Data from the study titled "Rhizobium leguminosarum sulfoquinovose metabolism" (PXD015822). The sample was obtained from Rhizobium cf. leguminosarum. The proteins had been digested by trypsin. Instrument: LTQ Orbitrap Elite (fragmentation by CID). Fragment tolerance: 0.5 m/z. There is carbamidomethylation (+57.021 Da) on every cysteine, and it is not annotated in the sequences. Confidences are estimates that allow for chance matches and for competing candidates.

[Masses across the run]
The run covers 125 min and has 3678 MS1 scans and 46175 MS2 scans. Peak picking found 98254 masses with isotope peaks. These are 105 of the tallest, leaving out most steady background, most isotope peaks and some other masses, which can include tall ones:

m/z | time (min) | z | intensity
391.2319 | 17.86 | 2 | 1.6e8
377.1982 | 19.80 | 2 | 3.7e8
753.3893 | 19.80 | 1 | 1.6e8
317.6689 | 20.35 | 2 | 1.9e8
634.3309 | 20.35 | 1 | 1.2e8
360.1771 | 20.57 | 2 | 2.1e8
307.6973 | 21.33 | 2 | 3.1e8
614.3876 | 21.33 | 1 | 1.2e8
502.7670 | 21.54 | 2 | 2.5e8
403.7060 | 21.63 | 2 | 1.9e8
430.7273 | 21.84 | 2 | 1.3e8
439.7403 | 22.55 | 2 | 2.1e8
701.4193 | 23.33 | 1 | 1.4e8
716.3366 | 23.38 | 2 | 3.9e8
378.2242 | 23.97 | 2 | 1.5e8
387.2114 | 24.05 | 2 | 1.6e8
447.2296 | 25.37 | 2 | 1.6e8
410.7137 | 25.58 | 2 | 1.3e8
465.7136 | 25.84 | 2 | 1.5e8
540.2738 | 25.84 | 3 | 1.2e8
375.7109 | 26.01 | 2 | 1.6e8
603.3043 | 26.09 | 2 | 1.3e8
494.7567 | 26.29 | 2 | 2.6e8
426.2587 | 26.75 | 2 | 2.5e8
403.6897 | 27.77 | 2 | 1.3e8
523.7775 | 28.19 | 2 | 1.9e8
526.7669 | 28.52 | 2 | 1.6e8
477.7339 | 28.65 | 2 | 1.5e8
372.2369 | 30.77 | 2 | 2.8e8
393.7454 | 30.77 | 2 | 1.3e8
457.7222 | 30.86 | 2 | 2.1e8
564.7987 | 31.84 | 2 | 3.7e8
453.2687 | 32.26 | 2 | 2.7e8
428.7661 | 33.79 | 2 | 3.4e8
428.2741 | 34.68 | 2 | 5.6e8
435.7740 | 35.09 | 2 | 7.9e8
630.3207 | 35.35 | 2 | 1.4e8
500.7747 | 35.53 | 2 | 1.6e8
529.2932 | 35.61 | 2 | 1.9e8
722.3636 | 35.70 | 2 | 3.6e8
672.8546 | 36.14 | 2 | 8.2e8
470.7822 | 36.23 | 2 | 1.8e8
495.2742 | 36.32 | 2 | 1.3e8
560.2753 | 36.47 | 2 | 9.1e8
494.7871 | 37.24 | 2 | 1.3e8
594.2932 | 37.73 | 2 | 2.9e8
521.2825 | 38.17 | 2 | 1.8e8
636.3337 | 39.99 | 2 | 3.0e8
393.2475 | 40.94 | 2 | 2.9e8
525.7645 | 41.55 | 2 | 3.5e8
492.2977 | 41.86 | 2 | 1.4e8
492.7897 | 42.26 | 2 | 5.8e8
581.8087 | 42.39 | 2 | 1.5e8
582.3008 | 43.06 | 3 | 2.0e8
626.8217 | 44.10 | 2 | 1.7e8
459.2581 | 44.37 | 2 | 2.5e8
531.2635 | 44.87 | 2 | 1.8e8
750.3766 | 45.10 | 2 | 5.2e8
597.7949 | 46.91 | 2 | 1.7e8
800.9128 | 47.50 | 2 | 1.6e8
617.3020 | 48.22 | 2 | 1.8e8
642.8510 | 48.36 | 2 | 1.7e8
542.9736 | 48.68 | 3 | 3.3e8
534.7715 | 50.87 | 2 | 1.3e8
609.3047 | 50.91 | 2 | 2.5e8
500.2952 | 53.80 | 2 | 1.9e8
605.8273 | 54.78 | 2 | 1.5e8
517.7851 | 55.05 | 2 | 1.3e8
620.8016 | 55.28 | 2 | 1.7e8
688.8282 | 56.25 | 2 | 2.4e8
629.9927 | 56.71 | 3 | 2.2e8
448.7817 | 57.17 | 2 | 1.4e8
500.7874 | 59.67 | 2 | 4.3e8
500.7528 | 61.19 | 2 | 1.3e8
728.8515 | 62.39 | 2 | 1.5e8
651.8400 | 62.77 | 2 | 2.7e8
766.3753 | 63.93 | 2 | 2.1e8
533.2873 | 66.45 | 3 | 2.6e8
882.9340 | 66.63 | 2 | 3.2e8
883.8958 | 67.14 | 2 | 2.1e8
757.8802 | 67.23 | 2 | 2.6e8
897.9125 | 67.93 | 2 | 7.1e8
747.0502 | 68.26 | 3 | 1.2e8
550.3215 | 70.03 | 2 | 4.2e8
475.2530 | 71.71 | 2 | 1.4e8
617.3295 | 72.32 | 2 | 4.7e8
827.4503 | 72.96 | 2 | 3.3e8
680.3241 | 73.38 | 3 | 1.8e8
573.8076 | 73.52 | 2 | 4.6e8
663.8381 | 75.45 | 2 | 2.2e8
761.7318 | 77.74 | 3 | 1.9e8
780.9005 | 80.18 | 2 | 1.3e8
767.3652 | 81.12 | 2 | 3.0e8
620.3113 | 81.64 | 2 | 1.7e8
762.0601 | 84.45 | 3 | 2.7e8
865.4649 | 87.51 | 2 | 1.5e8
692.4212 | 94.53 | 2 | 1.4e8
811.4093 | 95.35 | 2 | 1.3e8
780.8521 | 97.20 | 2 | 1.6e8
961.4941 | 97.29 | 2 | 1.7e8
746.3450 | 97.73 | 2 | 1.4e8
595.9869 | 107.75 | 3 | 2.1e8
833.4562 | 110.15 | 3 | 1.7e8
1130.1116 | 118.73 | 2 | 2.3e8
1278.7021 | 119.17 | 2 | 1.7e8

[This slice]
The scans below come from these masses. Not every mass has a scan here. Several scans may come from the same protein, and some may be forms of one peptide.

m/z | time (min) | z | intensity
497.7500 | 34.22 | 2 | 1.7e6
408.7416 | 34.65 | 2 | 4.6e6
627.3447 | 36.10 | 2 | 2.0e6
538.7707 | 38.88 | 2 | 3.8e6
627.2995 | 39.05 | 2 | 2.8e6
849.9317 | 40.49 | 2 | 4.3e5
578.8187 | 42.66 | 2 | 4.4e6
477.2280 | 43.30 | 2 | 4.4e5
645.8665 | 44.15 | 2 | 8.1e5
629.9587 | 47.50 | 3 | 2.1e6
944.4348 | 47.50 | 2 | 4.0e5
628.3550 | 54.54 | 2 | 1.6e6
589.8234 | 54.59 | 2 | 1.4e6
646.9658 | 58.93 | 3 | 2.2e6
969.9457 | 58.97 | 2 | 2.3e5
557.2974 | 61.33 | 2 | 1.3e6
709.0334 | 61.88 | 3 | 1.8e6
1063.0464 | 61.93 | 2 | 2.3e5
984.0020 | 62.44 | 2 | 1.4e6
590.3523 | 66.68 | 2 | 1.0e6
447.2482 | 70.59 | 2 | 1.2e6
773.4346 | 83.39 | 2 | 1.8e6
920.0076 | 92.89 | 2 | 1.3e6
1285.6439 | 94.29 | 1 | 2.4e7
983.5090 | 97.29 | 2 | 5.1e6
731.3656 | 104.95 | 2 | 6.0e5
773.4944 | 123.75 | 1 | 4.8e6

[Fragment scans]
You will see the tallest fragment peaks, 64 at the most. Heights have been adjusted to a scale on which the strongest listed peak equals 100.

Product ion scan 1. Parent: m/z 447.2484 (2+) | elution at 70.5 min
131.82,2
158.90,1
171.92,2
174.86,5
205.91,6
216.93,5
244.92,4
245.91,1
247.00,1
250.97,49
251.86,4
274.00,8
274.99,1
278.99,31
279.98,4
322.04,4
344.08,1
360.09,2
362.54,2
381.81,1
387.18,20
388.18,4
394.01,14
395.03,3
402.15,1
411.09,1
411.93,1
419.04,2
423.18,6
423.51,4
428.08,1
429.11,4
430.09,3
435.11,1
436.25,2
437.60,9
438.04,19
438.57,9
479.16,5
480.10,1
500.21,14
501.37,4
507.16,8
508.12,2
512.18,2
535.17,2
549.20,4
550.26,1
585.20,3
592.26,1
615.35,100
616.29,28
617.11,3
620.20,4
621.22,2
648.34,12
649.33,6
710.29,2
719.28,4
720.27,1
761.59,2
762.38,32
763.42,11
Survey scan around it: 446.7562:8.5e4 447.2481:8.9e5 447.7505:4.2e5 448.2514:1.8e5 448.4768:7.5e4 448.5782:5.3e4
Peptide candidates:
1. MFDLIVR | 0.95
From: Cytosine deaminase (A4U53_25115, A0A179BN23, Rhizobium leguminosarum)
Identified fragments:
mz,ion
615.35,y(5)
250.97,a(2)
762.38,y(6)
278.99,b(2)
616.29,y(5) M+1
387.18,y(3)
438.04,parent-H2O^2
394.01,b(3)
500.21,y(4)
763.42,y(6) M+1
507.16,b(4)
274.00,y(2)
479.16,a(4)
620.20,b(5)
719.28,b(6)
388.18,y(3) M+1
501.37,y(4) M+1
395.03,b(3) M+1
508.12,b(4) M+1
621.22,b(5) M+1
720.27,b(6) M+1

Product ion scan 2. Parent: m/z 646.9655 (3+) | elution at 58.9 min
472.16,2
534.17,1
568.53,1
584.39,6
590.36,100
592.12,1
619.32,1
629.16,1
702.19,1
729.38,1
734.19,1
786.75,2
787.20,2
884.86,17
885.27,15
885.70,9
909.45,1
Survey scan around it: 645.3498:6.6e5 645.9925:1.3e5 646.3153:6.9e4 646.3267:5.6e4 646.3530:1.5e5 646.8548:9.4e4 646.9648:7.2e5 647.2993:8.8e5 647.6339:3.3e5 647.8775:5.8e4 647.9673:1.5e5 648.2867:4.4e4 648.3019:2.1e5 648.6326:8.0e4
Peptide candidates:
1. GLPVDIHCDETDDPLSR | 0.90
From: Cytosine deaminase (A4U53_25115, A0A179BN23, Rhizobium leguminosarum)
Identified fragments:
mz,ion
590.36,y(15)^3
884.86,y(15)^2
584.39,y(15)-H2O^3
786.75,y(13)^2

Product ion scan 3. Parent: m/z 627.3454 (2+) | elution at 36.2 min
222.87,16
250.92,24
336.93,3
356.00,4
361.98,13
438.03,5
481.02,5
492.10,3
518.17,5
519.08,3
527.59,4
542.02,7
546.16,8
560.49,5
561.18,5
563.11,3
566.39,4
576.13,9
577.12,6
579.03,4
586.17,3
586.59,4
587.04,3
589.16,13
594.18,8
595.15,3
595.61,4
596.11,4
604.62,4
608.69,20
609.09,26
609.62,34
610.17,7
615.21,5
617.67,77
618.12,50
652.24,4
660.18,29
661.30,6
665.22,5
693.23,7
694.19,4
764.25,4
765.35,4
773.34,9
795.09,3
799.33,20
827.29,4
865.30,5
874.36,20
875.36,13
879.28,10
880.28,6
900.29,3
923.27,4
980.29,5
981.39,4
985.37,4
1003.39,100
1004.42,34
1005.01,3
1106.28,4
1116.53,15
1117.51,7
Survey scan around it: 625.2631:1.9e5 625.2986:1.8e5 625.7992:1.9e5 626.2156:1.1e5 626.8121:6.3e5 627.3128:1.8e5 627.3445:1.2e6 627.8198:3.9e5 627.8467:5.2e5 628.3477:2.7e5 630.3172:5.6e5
Peptide candidates:
1. HIETLAAETIR | 0.99
From: Cytosine deaminase (A4U53_25115, A0A179BN23, Rhizobium leguminosarum)
Identified fragments:
mz,ion
1003.39,y(9)
618.12,parent-H2O^2
1004.42,y(9) M+1
660.18,y(6)
250.92,b(2)
874.36,y(8)
222.87,a(2)
1116.53,y(10)
361.98,b(3)-H2O
589.16,y(5)
875.36,y(8) M+1
576.13,b(5)-H2O
773.34,y(7)
594.18,b(5)
1117.51,y(10) M+1
661.30,y(6) M+1
518.17,y(4)
865.30,b(8)
665.22,b(6)
481.02,b(4)
985.37,y(9)-H2O
595.15,b(5) M+1

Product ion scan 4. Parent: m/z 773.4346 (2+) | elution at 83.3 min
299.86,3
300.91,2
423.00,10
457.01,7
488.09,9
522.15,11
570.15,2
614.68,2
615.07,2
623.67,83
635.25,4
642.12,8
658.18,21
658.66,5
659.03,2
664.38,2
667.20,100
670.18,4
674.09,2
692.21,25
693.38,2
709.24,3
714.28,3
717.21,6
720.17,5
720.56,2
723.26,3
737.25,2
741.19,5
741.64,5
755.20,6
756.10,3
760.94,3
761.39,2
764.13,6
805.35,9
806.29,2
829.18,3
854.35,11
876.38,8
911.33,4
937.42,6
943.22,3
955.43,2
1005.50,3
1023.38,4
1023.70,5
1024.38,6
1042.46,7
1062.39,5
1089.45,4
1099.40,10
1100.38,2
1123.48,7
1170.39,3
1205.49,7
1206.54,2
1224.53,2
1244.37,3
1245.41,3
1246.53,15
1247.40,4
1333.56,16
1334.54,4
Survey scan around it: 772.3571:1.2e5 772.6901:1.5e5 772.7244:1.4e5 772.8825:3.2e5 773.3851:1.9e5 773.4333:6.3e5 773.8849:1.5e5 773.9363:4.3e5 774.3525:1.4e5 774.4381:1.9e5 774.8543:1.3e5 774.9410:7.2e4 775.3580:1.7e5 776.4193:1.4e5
Peptide candidates:
1. VISPSGEALGLVTFR | 0.65
2. VLSPSGEALGLVTFR | 0.30
From: Quaternary amine transport ATP-binding protein (HLI17_02020, A0A7Y2W3F0, Rhizobium laguerreae)
Identified fragments under the best match:
mz,ion
667.20,y(13)^2
623.67,y(12)^2
692.21,y(6)
658.18,y(13)-H2O^2
1333.56,y(13)
1246.53,y(12)
854.35,b(9)
522.15,y(4)
423.00,y(3)
805.35,y(7)
876.38,y(8)
1123.48,b(12)
1024.38,b(11)
1062.39,y(10)
741.19,b(8)
635.25,y(5)
670.18,b(7)
1334.54,y(13) M+1
911.33,b(10)
1247.40,y(12) M+1
723.26,b(8)-H2O
1005.50,y(9)
693.38,y(6) M+1
806.29,y(7) M+1
1224.53,b(13)

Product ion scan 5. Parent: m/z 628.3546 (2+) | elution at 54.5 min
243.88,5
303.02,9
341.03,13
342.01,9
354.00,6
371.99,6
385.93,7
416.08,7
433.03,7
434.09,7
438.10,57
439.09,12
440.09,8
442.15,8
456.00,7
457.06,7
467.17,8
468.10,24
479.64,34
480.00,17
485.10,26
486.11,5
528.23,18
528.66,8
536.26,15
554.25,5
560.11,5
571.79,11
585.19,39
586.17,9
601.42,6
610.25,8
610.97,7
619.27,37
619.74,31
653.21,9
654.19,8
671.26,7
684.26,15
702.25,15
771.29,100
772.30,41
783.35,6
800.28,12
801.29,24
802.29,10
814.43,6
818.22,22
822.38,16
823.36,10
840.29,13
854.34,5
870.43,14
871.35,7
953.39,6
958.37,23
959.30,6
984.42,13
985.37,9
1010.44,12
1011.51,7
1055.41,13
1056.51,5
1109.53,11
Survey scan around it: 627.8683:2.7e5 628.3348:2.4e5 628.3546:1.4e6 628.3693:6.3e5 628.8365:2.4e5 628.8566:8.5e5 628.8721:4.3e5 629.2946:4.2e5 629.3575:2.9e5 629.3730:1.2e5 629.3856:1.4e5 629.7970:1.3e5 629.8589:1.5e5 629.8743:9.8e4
Peptide candidates:
1. LSANVSVFPPPK | 0.99
From: N5-carboxyaminoimidazole ribonucleotide synthase (purK, A0A7Y2R1G2, Rhizobium laguerreae)
Identified fragments:
mz,ion
771.29,y(7)
438.10,y(4)
772.30,y(7) M+1
585.19,y(5)
619.27,parent-H2O^2
485.10,b(5)
801.29,b(8)-NH3
468.10,b(5)-NH3
818.22,b(8)
528.23,y(10)^2
684.26,y(6)
870.43,y(8)
1055.41,y(10)
341.03,y(3)
984.42,y(9)
800.28,b(8)-H2O
439.09,y(4) M+1
571.79,y(11)^2
1109.53,b(11)
802.29,b(8)-NH3 M+1
653.21,b(7)-H2O
985.37,y(9) M+1
586.17,y(5) M+1
467.17,b(5)-H2O
671.26,b(7)
871.35,y(8) M+1
554.25,b(6)-H2O
1056.51,y(10) M+1
486.11,b(5) M+1

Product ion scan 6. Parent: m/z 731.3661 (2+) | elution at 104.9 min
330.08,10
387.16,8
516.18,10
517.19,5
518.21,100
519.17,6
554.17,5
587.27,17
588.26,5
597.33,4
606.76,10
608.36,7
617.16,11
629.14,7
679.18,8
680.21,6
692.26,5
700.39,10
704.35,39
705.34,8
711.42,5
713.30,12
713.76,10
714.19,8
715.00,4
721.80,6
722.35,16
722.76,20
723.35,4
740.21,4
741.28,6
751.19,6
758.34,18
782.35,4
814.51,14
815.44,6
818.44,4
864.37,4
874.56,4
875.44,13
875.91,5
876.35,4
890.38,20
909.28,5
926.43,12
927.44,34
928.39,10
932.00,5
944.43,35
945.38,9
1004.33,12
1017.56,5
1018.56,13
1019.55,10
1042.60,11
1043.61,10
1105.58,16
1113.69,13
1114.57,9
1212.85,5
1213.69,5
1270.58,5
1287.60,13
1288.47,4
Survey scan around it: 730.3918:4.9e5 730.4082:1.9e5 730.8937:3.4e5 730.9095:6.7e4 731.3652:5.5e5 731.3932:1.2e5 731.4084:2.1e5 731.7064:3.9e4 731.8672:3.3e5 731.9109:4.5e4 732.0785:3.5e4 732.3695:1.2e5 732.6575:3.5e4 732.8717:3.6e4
Peptide candidates:
1. DLQTNWWPFVR | 0.99
From: Acetyltransferase (A4U53_10540, A0A179B8A4, Rhizobium leguminosarum)
Identified fragments:
mz,ion
518.21,y(4)
704.35,y(5)
944.43,b(7)
927.44,b(7)-NH3
890.38,y(6)
758.34,b(6)
722.35,parent-H2O^2
1105.58,y(8)
1287.60,b(10)
926.43,b(7)-H2O
928.39,b(7)-NH3 M+1
945.38,b(7) M+1
705.34,y(5) M+1
741.28,b(6)-NH3
519.17,y(4) M+1
554.17,b(5)-H2O
1270.58,b(10)-NH3
1288.47,b(10) M+1
740.21,b(6)-H2O

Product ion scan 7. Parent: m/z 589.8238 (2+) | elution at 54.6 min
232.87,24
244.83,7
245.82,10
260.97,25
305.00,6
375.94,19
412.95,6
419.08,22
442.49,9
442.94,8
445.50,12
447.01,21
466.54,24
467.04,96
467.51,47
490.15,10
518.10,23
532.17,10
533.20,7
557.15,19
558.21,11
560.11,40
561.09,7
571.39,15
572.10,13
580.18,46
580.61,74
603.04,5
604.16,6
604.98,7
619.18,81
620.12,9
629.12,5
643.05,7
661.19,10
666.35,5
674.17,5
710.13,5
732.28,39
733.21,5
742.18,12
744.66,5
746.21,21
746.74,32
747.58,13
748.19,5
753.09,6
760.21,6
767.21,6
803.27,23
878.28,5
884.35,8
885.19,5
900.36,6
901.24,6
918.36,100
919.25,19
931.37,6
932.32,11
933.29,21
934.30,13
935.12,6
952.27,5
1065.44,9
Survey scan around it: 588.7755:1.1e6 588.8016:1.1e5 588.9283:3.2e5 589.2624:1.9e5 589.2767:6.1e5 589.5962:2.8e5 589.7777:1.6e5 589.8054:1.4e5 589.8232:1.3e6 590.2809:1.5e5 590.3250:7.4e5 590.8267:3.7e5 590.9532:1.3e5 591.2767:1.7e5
Peptide candidates:
1. IFDALTVNSAK | 0.99
From: Cytosine deaminase (A4U53_25115, A0A179BN23, Rhizobium leguminosarum)
Identified fragments:
mz,ion
918.36,y(9)
619.18,y(6)
580.61,parent-H2O^2
560.11,b(5)
732.28,y(7)
260.97,b(2)
232.87,a(2)
518.10,y(5)
803.27,y(8)
419.08,y(4)
447.01,b(4)
933.29,a(9)
375.94,b(3)
919.25,y(9) M+1
742.18,b(7)-H2O
661.19,b(6)
532.17,a(5)
1065.44,y(10)
620.12,y(6) M+1
561.09,b(5) M+1
305.00,y(3)
900.36,y(9)-H2O
760.21,b(7)
733.21,y(7) M+1

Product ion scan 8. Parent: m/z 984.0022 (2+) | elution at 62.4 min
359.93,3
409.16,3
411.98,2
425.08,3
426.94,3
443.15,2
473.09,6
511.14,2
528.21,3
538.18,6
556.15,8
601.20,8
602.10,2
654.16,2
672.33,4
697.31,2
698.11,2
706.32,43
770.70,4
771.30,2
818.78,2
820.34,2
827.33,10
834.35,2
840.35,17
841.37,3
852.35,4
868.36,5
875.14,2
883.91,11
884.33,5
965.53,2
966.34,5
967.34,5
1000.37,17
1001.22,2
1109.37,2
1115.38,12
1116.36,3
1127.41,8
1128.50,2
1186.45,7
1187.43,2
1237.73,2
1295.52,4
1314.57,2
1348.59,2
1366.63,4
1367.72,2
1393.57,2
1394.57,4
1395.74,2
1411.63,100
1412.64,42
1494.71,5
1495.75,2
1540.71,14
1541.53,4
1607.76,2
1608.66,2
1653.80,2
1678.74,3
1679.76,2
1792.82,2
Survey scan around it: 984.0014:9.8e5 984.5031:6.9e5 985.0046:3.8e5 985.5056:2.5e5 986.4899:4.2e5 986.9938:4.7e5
Peptide candidates:
1. TVILEPQADCPAAQLANR | 0.99
From: N5-carboxyaminoimidazole ribonucleotide synthase (purK, A0A7Y2R1G2, Rhizobium laguerreae)
Identified fragments:
mz,ion
1411.63,y(13)
706.32,y(13)^2
1412.64,y(13) M+1
840.35,y(8)
1000.37,y(9)
1540.71,y(14)
1115.38,y(10)
883.91,y(16)^2
827.33,y(15)^2
601.20,y(5)
556.15,b(5)
1127.41,b(10)
1186.45,y(11)
473.09,y(4)
538.18,b(5)-H2O
967.34,b(9)
1494.71,b(14)
1541.53,y(14) M+1
1366.63,b(13)
672.33,y(6)
1394.57,y(13)-NH3
852.35,b(8)
770.70,y(14)^2
1295.52,b(12)
1678.74,b(16)
841.37,y(8) M+1
1116.36,y(10) M+1
528.21,a(5)
359.93,y(3)
409.16,b(4)-H2O
1679.76,b(16) M+1
1792.82,b(17)
1495.75,b(14) M+1
1128.50,b(10) M+1
1367.72,b(13) M+1
1109.37,b(10)-H2O
1653.80,y(15)
1001.22,y(9) M+1
602.10,y(5) M+1
834.35,b(8)-H2O
1187.43,y(11) M+1
1395.74,y(13)-NH3 M+1
1608.66,b(15) M+1
1348.59,b(13)-H2O
1607.76,b(15)
1393.57,y(13)-H2O

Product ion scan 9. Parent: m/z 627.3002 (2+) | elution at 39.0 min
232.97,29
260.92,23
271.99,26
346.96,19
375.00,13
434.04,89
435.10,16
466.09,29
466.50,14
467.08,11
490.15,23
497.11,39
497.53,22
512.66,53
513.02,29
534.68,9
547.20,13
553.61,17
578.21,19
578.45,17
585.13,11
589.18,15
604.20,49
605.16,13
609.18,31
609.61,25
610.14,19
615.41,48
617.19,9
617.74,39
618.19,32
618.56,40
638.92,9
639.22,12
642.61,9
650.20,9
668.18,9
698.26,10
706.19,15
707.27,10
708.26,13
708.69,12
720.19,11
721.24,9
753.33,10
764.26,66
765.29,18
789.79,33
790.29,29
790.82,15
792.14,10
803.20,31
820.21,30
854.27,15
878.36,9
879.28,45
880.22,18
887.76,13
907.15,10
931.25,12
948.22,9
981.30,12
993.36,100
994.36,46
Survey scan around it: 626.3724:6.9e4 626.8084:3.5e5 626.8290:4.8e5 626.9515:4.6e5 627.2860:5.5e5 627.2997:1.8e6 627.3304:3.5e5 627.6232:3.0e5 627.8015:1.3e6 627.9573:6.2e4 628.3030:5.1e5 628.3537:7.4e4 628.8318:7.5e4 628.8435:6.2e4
Peptide candidates:
1. FLNDCGISTAR | 0.99
From: N5-carboxyaminoimidazole ribonucleotide synthase (purK, A0A7Y2R1G2, Rhizobium laguerreae)
Identified fragments:
mz,ion
993.36,y(9)
434.04,y(4)
764.26,y(7)
604.20,y(6)
994.36,y(9) M+1
879.28,y(8)
618.56,parent-H2O^2
497.11,y(9)^2
803.20,b(7)-NH3
820.21,b(7)
232.97,a(2)
260.92,b(2)
490.15,b(4)
346.96,y(3) or a(3)
880.22,y(8) M+1
765.29,y(7) M+1
553.61,y(10)^2
435.10,y(4) M+1
605.16,y(6) M+1
547.20,y(5)
375.00,b(3)
650.20,b(5)

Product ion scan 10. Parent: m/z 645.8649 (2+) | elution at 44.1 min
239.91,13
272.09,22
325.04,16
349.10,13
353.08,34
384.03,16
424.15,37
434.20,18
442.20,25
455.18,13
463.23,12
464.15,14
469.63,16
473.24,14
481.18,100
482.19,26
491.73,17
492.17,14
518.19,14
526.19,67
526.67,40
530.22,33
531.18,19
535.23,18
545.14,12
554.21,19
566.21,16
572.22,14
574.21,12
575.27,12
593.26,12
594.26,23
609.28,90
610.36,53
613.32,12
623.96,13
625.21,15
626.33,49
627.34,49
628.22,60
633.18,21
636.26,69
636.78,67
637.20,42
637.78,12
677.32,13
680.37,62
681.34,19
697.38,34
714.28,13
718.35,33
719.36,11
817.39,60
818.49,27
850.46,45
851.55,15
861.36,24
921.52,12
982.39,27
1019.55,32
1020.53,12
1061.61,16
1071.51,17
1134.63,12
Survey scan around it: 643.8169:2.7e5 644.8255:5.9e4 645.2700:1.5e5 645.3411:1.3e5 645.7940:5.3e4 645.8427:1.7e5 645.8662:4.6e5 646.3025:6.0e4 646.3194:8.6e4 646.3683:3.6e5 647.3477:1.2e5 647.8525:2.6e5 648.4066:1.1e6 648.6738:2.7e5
Peptide candidates:
1. (pyro)-QQIAGLAPTRPR | 0.50
2. (pyro)-QQLAGLAPTRPR | 0.50
From: Acetyltransferase (A4U53_10540, A0A179B8A4, Rhizobium leguminosarum)
Identified fragments under the best match:
mz,ion
481.18,b(5)
526.19,y(10)^2
636.78,parent-H2O^2
626.33,y(5)
424.15,b(4)
353.08,b(3)
697.38,y(6)
1019.55,b(10)
482.19,b(5) M+1
594.26,b(6)
272.09,y(2)
434.20,y(8)^2
464.15,b(5)-NH3
239.91,b(2)
921.52,y(9)-NH3
463.23,b(5)-H2O
1020.53,b(10) M+1

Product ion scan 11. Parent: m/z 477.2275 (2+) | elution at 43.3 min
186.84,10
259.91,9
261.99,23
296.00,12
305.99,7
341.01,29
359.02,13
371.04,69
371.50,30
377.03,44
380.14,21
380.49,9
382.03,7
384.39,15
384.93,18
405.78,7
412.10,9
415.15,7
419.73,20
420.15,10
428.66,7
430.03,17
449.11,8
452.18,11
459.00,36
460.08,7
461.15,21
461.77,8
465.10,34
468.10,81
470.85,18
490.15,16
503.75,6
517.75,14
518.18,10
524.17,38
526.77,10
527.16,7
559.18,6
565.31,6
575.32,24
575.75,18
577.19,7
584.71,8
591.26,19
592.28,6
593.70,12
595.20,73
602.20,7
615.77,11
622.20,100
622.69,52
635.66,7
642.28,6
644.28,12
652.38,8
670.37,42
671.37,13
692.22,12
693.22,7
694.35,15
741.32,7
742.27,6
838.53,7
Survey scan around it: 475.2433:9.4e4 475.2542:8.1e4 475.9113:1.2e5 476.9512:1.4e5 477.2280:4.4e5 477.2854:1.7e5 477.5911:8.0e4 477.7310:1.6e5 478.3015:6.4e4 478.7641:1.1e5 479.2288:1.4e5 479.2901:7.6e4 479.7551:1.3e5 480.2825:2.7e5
Peptide candidates:
1. DGSVAFAMR | 0.99
From: Acetyltransferase (A4U53_10540, A0A179B8A4, Rhizobium leguminosarum)
Identified fragments:
mz,ion
468.10,parent-H2O^2
595.20,y(5)
377.03,y(3)
524.17,y(4)
341.01,b(4)-H2O
419.73,y(8)^2
430.03,b(5)
694.35,y(6)
359.02,b(4) or y(3)-H2O
259.91,b(3)
412.10,b(5)-H2O
577.19,b(6)
838.53,y(8)
305.99,y(2)
559.18,b(6)-H2O

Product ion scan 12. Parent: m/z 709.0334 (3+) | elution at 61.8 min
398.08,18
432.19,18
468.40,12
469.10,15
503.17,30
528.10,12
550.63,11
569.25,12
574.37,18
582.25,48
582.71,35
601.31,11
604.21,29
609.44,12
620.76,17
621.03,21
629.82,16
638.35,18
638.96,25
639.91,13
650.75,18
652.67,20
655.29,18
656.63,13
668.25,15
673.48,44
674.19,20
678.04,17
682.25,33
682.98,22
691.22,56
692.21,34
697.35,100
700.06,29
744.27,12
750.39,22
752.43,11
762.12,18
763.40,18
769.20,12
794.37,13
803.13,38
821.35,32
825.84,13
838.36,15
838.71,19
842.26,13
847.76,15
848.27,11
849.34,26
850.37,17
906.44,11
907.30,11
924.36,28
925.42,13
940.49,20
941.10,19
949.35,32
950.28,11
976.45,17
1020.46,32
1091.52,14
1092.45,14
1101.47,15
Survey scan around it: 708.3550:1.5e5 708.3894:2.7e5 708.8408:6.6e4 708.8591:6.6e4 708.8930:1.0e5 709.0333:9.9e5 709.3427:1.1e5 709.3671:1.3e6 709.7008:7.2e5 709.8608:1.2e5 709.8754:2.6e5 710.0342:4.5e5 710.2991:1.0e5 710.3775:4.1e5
Peptide candidates:
1. DGILHTSTVPAAISASTADAAR | 0.99
From: N5-carboxyaminoimidazole ribonucleotide synthase (purK, A0A7Y2R1G2, Rhizobium laguerreae)
Identified fragments:
mz,ion
691.22,y(7)
582.25,b(12)^2
673.48,b(14)-H2O^2
682.25,b(14)^2
503.17,y(5)
604.21,y(6)
924.36,b(9)
849.34,y(9)
638.96,b(13)^2
674.19,y(7)-NH3
940.49,b(20)^2
432.19,y(4)
650.75,y(14)^2
850.37,y(9) M+1
1092.45,b(11)
925.42,b(9) M+1
744.27,y(8)-H2O
601.31,y(13)^2
752.43,b(16)-H2O^2
906.44,b(9)-H2O

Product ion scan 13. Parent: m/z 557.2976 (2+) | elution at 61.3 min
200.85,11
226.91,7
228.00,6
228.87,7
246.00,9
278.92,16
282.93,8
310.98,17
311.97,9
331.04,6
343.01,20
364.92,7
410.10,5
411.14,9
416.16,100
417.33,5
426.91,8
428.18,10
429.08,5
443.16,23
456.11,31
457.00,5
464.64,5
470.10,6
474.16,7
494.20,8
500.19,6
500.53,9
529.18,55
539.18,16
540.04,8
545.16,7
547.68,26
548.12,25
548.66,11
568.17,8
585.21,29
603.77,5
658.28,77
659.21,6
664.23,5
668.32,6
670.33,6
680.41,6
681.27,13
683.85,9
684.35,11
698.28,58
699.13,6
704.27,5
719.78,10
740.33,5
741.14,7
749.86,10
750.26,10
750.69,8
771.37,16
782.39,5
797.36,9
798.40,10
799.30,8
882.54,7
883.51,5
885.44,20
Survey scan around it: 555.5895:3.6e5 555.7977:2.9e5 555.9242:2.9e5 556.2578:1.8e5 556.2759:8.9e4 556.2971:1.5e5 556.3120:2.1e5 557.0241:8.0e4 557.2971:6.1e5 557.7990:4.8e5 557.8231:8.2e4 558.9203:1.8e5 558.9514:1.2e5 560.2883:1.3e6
Peptide candidates:
1. DINIEIPSGR | 0.99
From: a variant or close relative of Quaternary amine transport ATP-binding protein (HLI17_02020, A0A7Y2W3F0, Rhizobium laguerreae)
Identified fragments:
mz,ion
416.16,y(4)
658.28,y(6)
698.28,b(6)
529.18,y(5)
456.11,b(4)
585.21,b(5)
548.12,parent-H2O^2
443.16,y(8)^2
885.44,y(8)
343.01,b(3)
771.37,y(7)
681.27,b(6)-NH3
428.18,a(4)
568.17,b(5)-NH3
699.13,b(6) M+1
659.21,y(6) M+1
670.33,a(6)
680.41,b(6)-H2O
457.00,b(4) M+1
417.33,y(4) M+1

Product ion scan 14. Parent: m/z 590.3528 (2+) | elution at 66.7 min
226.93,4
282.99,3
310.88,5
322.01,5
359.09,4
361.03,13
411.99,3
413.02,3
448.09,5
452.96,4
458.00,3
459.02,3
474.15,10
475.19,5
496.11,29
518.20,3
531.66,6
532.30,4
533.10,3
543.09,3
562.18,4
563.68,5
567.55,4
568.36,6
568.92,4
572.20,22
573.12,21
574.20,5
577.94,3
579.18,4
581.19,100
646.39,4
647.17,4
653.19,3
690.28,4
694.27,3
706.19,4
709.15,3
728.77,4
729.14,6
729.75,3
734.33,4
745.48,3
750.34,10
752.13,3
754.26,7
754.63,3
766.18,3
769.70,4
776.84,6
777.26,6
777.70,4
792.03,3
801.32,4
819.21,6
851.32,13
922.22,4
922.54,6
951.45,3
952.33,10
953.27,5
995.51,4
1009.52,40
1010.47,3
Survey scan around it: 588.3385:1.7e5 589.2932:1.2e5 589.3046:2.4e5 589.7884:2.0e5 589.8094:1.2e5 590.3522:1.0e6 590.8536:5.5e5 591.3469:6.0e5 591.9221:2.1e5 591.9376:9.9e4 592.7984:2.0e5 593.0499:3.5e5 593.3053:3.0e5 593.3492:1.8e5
Peptide candidates:
1. VASATYLLTLK | 0.65
2. another sequence or form | 0.35
From: Lipoprotein (CUJ84_Chr001322, A0A2K9Z0E6, Rhizobium leguminosarum), if the peptide is right
Identified fragments:
mz,ion
581.19,parent-H2O^2
1009.52,y(9)
496.11,y(9)-H2O^2
851.32,y(7)
361.03,y(3)
750.34,y(6)
474.15,y(4)
922.54,y(8)
819.21,b(8)
801.32,b(8)-H2O
706.19,b(7)
1010.47,y(9) M+1
411.99,b(5)-H2O

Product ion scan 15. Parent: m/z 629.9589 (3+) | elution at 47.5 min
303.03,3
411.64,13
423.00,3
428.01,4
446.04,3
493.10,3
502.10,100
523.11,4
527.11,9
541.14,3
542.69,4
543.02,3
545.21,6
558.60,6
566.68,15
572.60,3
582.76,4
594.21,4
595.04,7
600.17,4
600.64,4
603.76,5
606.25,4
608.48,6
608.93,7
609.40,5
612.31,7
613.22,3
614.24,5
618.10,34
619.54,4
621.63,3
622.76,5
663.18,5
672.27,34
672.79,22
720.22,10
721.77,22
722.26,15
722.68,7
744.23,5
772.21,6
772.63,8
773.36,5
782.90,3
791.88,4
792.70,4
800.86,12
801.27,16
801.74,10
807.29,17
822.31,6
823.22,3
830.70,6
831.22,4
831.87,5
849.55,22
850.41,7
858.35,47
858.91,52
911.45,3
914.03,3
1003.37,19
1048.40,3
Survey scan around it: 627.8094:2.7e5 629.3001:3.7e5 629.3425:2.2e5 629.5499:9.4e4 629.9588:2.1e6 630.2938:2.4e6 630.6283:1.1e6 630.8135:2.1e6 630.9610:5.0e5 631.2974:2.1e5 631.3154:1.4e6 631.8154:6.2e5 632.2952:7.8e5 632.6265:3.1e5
Peptide candidates:
1. ATDGTVVCFDPAENVHR | 0.99
From: N5-carboxyaminoimidazole ribonucleotide synthase (purK, A0A7Y2R1G2, Rhizobium laguerreae)
Identified fragments:
mz,ion
858.35,y(15)^2
672.27,y(11)^2
618.10,b(12)^2
721.77,y(12)^2
849.55,y(15)-H2O^2
801.27,y(14)^2
411.64,y(7)^2
527.11,b(6)-H2O
822.31,y(7)
545.21,b(6)
622.76,y(10)^2
446.04,b(5)
823.22,y(7) M+1

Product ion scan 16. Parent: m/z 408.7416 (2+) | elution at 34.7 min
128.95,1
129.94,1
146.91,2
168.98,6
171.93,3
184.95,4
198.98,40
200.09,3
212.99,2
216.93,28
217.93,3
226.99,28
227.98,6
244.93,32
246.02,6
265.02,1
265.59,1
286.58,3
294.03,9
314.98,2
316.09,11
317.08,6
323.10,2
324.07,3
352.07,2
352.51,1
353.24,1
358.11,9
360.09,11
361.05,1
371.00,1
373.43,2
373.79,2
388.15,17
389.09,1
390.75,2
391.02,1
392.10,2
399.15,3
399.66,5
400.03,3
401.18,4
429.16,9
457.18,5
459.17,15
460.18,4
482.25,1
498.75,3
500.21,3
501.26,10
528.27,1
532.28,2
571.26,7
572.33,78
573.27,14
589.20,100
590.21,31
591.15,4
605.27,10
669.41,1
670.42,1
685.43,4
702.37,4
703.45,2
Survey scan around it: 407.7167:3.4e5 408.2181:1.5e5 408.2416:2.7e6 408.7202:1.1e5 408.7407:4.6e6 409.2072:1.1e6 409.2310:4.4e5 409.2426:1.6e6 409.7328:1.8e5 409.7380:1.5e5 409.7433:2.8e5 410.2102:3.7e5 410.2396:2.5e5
Peptide candidates:
1. MLAIAAAR | 0.75
2. LMAAIAAR | 0.20
From: N5-carboxyaminoimidazole ribonucleotide synthase (purK, A0A7Y2R1G2, Rhizobium laguerreae), if the peptide is right
Identified fragments under the best match:
mz,ion
572.33,y(6)
244.93,b(2)
226.99,b(2)-H2O
216.93,a(2)
388.15,y(4)
573.27,y(6) M+1
316.09,b(3)
501.26,y(5)
429.16,b(4)
571.26,b(6)
317.08,y(3)
399.66,parent-H2O^2
685.43,y(7)
401.18,a(4)
286.58,y(6)^2
500.21,b(5)
389.09,y(4) M+1

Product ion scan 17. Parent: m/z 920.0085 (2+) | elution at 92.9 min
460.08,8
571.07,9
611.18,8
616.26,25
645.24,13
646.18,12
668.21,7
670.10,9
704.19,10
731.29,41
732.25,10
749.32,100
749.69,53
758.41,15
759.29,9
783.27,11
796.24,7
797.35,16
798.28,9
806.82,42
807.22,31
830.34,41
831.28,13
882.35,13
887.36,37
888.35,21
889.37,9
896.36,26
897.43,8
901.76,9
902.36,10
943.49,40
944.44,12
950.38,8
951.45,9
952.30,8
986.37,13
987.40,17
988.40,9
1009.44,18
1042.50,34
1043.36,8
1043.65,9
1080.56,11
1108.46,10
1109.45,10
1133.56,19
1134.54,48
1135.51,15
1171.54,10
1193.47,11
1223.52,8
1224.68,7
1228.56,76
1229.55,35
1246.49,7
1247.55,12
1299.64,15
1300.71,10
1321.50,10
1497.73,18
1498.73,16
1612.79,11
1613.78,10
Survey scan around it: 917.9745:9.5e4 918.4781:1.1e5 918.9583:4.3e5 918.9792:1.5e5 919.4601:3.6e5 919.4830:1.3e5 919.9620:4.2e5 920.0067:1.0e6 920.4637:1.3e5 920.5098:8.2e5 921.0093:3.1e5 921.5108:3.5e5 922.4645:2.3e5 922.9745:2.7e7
Peptide candidates:
1. LIDPTAGEVLVDGVDVVK | 0.99
From: Quaternary amine transport ATP-binding protein (HLI17_02020, A0A7Y2W3F0, Rhizobium laguerreae)
Identified fragments:
mz,ion
749.32,y(15)^2
1228.56,y(12)
806.82,y(16)^2
731.29,y(7)
830.34,y(8)
943.49,y(9)
1229.55,y(12) M+1
1042.50,y(10)
896.36,b(9)
616.26,y(6)
1009.44,b(10)
1497.73,y(15)
1498.73,y(15) M+1
797.35,b(8)
1299.64,y(13)
831.28,y(8) M+1
944.44,y(9) M+1
1080.56,a(11)
1612.79,y(16)
732.25,y(7) M+1
1171.54,y(11)
1108.46,b(11)
1613.78,y(16) M+1
1300.71,y(13) M+1
798.28,b(8) M+1
460.08,y(4)
1043.36,y(10) M+1
1223.52,b(12)
611.18,b(6)
897.43,b(9) M+1
668.21,b(7)
1224.68,b(12) M+1

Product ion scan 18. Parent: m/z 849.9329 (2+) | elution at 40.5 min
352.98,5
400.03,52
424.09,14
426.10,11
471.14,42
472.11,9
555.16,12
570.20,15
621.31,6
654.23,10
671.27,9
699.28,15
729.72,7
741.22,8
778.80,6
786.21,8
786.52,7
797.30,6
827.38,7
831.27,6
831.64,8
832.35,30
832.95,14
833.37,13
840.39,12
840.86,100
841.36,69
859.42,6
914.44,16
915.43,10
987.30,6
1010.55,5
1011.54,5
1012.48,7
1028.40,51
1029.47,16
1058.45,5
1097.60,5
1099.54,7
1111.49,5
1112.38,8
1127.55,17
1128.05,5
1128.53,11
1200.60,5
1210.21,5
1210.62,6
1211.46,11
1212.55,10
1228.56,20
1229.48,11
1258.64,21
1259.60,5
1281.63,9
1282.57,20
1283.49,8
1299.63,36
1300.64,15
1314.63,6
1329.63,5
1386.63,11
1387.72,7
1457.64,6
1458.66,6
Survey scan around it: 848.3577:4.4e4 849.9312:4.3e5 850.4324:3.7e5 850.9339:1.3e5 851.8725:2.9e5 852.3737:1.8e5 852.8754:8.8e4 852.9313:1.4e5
Peptide candidates:
1. QLAGAMVNSQEVAPQR | 0.99
From: Quaternary amine transport ATP-binding protein (HLI17_02020, A0A7Y2W3F0, Rhizobium laguerreae)
Identified fragments:
mz,ion
840.86,parent-H2O^2
400.03,y(3)
1028.40,y(9)
471.14,y(4)
1299.63,b(13)
1258.64,y(11)
1228.56,b(12)
1282.57,b(13)-NH3
1127.55,y(10)
914.44,y(8)
1029.47,y(9) M+1
699.28,y(6)
570.20,y(5)
1300.64,b(13) M+1
424.09,b(5)-NH3
555.16,b(6)-NH3
1211.46,b(12)-NH3
1229.48,b(12) M+1
1386.63,y(13)
654.23,b(7)-NH3
1212.55,b(12)-NH3 M+1
915.43,y(8) M+1
671.27,b(7)
1281.63,b(13)-H2O
472.11,y(4) M+1
786.21,y(15)^2
1283.49,b(13)-NH3 M+1
1112.38,b(11)-NH3
827.38,y(7)
1387.72,y(13) M+1
1210.62,b(12)-H2O
1458.66,y(14) M+1
1457.64,y(14)
1259.60,y(11) M+1
1329.63,y(12)
1011.54,y(9)-NH3
1111.49,b(11)-H2O
1010.55,y(9)-H2O
1200.60,a(12)
352.98,b(4)-NH3

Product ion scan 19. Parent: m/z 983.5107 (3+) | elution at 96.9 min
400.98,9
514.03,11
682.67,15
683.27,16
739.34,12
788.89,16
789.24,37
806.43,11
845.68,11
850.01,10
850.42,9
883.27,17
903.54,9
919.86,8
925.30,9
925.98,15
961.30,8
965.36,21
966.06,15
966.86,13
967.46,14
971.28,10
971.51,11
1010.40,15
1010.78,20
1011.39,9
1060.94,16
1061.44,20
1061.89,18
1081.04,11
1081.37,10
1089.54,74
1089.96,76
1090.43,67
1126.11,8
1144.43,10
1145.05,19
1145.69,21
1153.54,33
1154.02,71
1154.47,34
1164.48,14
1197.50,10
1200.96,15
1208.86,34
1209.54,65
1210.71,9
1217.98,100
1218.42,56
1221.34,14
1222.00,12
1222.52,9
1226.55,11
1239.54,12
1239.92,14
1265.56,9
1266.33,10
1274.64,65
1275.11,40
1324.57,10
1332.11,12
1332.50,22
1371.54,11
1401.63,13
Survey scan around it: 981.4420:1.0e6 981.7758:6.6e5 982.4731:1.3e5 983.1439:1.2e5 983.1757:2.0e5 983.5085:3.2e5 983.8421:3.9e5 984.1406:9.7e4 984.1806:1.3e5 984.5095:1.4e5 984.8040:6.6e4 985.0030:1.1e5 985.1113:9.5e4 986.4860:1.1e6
Peptide candidates:
1. DGEVIQQGTSQDIVLRPADAYIANFVK as its M+1 isotope | 0.70
2. DGEVIQQGTSQDIVLRPADAYIAN(deam)FVK | 0.15
3. DGEVIQQ(deam)GTSQDIVLRPADAYIANFVK | 0.05
From: Quaternary amine transport ATP-binding protein (HLI17_02020, A0A7Y2W3F0, Rhizobium laguerreae)
Identified fragments under the best match:
mz,ion
1217.98,y(22)^2
1089.96,y(20)^2
1154.02,y(21)^2
1274.64,y(23)^2
789.24,y(14)^2
1208.86,y(11) or y(22)-H2O^2
1061.44,y(19)^2
1010.78,y(18)^2
925.98,y(25)^3
967.46,y(17)^2
1221.34,b(23)^2
1401.63,b(26)^2
739.34,y(13)^2
1371.54,b(13)
845.68,y(15)^2
850.01,y(23)^3
400.98,b(4)

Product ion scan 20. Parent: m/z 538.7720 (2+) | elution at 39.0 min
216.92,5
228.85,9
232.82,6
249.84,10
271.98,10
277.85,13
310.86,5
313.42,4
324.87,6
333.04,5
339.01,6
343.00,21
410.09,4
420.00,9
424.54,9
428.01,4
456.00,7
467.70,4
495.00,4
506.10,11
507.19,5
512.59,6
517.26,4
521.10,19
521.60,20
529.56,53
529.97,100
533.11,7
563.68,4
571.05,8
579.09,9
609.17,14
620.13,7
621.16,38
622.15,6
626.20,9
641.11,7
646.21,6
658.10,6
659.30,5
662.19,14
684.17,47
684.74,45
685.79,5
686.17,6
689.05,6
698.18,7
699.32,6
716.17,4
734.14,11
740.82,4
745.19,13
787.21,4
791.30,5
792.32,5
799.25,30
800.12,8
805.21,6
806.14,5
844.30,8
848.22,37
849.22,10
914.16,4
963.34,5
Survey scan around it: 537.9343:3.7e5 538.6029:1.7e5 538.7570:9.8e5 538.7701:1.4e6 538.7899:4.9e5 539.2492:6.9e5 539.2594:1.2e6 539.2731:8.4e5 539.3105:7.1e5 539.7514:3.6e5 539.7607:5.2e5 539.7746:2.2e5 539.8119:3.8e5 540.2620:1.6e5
Peptide candidates:
1. IDGGLDYAPR | 0.99
From: Cytosine deaminase (A4U53_25115, A0A179BN23, Rhizobium leguminosarum)
Identified fragments:
mz,ion
529.97,parent-H2O^2
621.16,y(5)
848.22,y(8)
343.00,b(4) or y(3)
506.10,y(4)
734.14,b(7) or y(6)
271.98,y(2)
849.22,y(8) M+1
424.54,y(8)^2
228.85,b(2)
571.05,b(6)
456.00,b(5)
805.21,b(8)
622.15,y(5) M+1
963.34,y(9)
507.19,y(4) M+1
791.30,y(7)
787.21,b(8)-H2O

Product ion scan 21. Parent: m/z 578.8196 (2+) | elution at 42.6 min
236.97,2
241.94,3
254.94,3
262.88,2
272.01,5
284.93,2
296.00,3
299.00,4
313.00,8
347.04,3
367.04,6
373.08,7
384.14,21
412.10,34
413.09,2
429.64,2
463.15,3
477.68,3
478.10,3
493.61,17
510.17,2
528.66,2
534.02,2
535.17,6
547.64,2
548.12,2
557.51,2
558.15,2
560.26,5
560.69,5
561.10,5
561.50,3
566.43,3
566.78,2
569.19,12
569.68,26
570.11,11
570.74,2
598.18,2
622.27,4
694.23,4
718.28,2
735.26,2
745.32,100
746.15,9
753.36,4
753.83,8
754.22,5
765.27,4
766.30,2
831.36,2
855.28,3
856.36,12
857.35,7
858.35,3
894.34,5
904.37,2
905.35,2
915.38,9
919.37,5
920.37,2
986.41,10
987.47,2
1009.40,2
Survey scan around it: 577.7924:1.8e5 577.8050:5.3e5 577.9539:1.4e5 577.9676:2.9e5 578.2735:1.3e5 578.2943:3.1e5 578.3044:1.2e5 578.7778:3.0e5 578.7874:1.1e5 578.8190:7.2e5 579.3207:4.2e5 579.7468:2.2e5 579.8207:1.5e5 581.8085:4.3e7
Peptide candidates:
1. AVAGLPLGSSER | 0.99
From: N5-carboxyaminoimidazole ribonucleotide synthase (purK, A0A7Y2R1G2, Rhizobium laguerreae)
Identified fragments:
mz,ion
745.32,y(7)
412.10,b(5)
569.68,parent-H2O^2
384.14,a(5)
493.61,y(10)^2
986.41,y(10)
746.15,y(7) M+1
915.38,y(9)
535.17,y(5)
622.27,b(7)
299.00,b(4)
478.10,y(4)
987.47,y(10) M+1
413.09,b(5) M+1

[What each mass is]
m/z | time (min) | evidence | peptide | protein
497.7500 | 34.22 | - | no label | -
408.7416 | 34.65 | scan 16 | MLAIAAAR (uncertain) | purK, if the peptide is right
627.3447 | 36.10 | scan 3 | HIETLAAETIR | Cytosine deaminase (A0A179BN23)
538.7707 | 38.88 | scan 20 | IDGGLDYAPR | Cytosine deaminase (A0A179BN23)
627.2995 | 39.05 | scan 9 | FLNDCGISTAR | purK
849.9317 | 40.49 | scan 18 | QLAGAMVNSQEVAPQR | Quaternary amine transport ATP-binding protein (A0A7Y2W3F0)
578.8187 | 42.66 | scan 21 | AVAGLPLGSSER | purK
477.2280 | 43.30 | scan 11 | DGSVAFAMR | Acetyltransferase (A0A179B8A4)
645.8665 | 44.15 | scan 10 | (pyro)-QQIAGLAPTRPR (I or L uncertain) | Acetyltransferase (A0A179B8A4)
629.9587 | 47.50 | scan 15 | ATDGTVVCFDPAENVHR | purK
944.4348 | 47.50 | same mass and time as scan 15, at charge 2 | ATDGTVVCFDPAENVHR | purK
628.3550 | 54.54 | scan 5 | LSANVSVFPPPK | purK
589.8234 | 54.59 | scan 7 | IFDALTVNSAK | Cytosine deaminase (A0A179BN23)
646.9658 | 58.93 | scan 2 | GLPVDIHCDETDDPLSR | Cytosine deaminase (A0A179BN23)
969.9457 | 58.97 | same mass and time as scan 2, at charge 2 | GLPVDIHCDETDDPLSR | Cytosine deaminase (A0A179BN23)
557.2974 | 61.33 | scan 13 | DINIEIPSGR | a variant or close relative of Quaternary amine transport ATP-binding protein (A0A7Y2W3F0)
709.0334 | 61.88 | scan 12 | DGILHTSTVPAAISASTADAAR | purK
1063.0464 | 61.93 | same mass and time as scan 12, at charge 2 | DGILHTSTVPAAISASTADAAR | purK
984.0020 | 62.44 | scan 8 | TVILEPQADCPAAQLANR | purK
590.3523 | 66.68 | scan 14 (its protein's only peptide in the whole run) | VASATYLLTLK (uncertain) | Lipoprotein (A0A2K9Z0E6), if the peptide is right (rests on one peptide)
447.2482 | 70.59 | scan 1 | MFDLIVR | Cytosine deaminase (A0A179BN23)
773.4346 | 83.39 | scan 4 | VISPSGEALGLVTFR (I or L uncertain) | Quaternary amine transport ATP-binding protein (A0A7Y2W3F0)
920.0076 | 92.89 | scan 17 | LIDPTAGEVLVDGVDVVK | Quaternary amine transport ATP-binding protein (A0A7Y2W3F0)
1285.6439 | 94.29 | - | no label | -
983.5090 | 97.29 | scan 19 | DGEVIQQGTSQDIVLRPADAYIANFVK as its M+1 isotope (uncertain) | Quaternary amine transport ATP-binding protein (A0A7Y2W3F0)
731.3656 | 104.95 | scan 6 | DLQTNWWPFVR | Acetyltransferase (A0A179B8A4)
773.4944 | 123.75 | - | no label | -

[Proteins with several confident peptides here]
- Scans 1, 2, 3, 7 and 20: 5 peptides of Cytosine deaminase (A4U53_25115, A0A179BN23, Rhizobium leguminosarum). These scans cover residues 1-7, 204-231, 345-355 and 419-428 of its 429 residues.
- Scans 4, 13, 17, 18 and 19: 5 peptides of Quaternary amine transport ATP-binding protein (HLI17_02020, A0A7Y2W3F0, Rhizobium laguerreae) or of its close relatives.
- Scans 5, 8, 9, 12, 15 and 21: 6 peptides of N5-carboxyaminoimidazole ribonucleotide synthase (purK, A0A7Y2R1G2, Rhizobium laguerreae). These scans cover residues 29-46, 83-94, 108-118, 194-232 and 291-302 of its 358 residues. Scan 16 may belong here too.
- Scans 6, 10 and 11: 3 peptides of Acetyltransferase (A4U53_10540, A0A179B8A4, Rhizobium leguminosarum). These scans cover residues 83-105 and 190-198 of its 204 residues.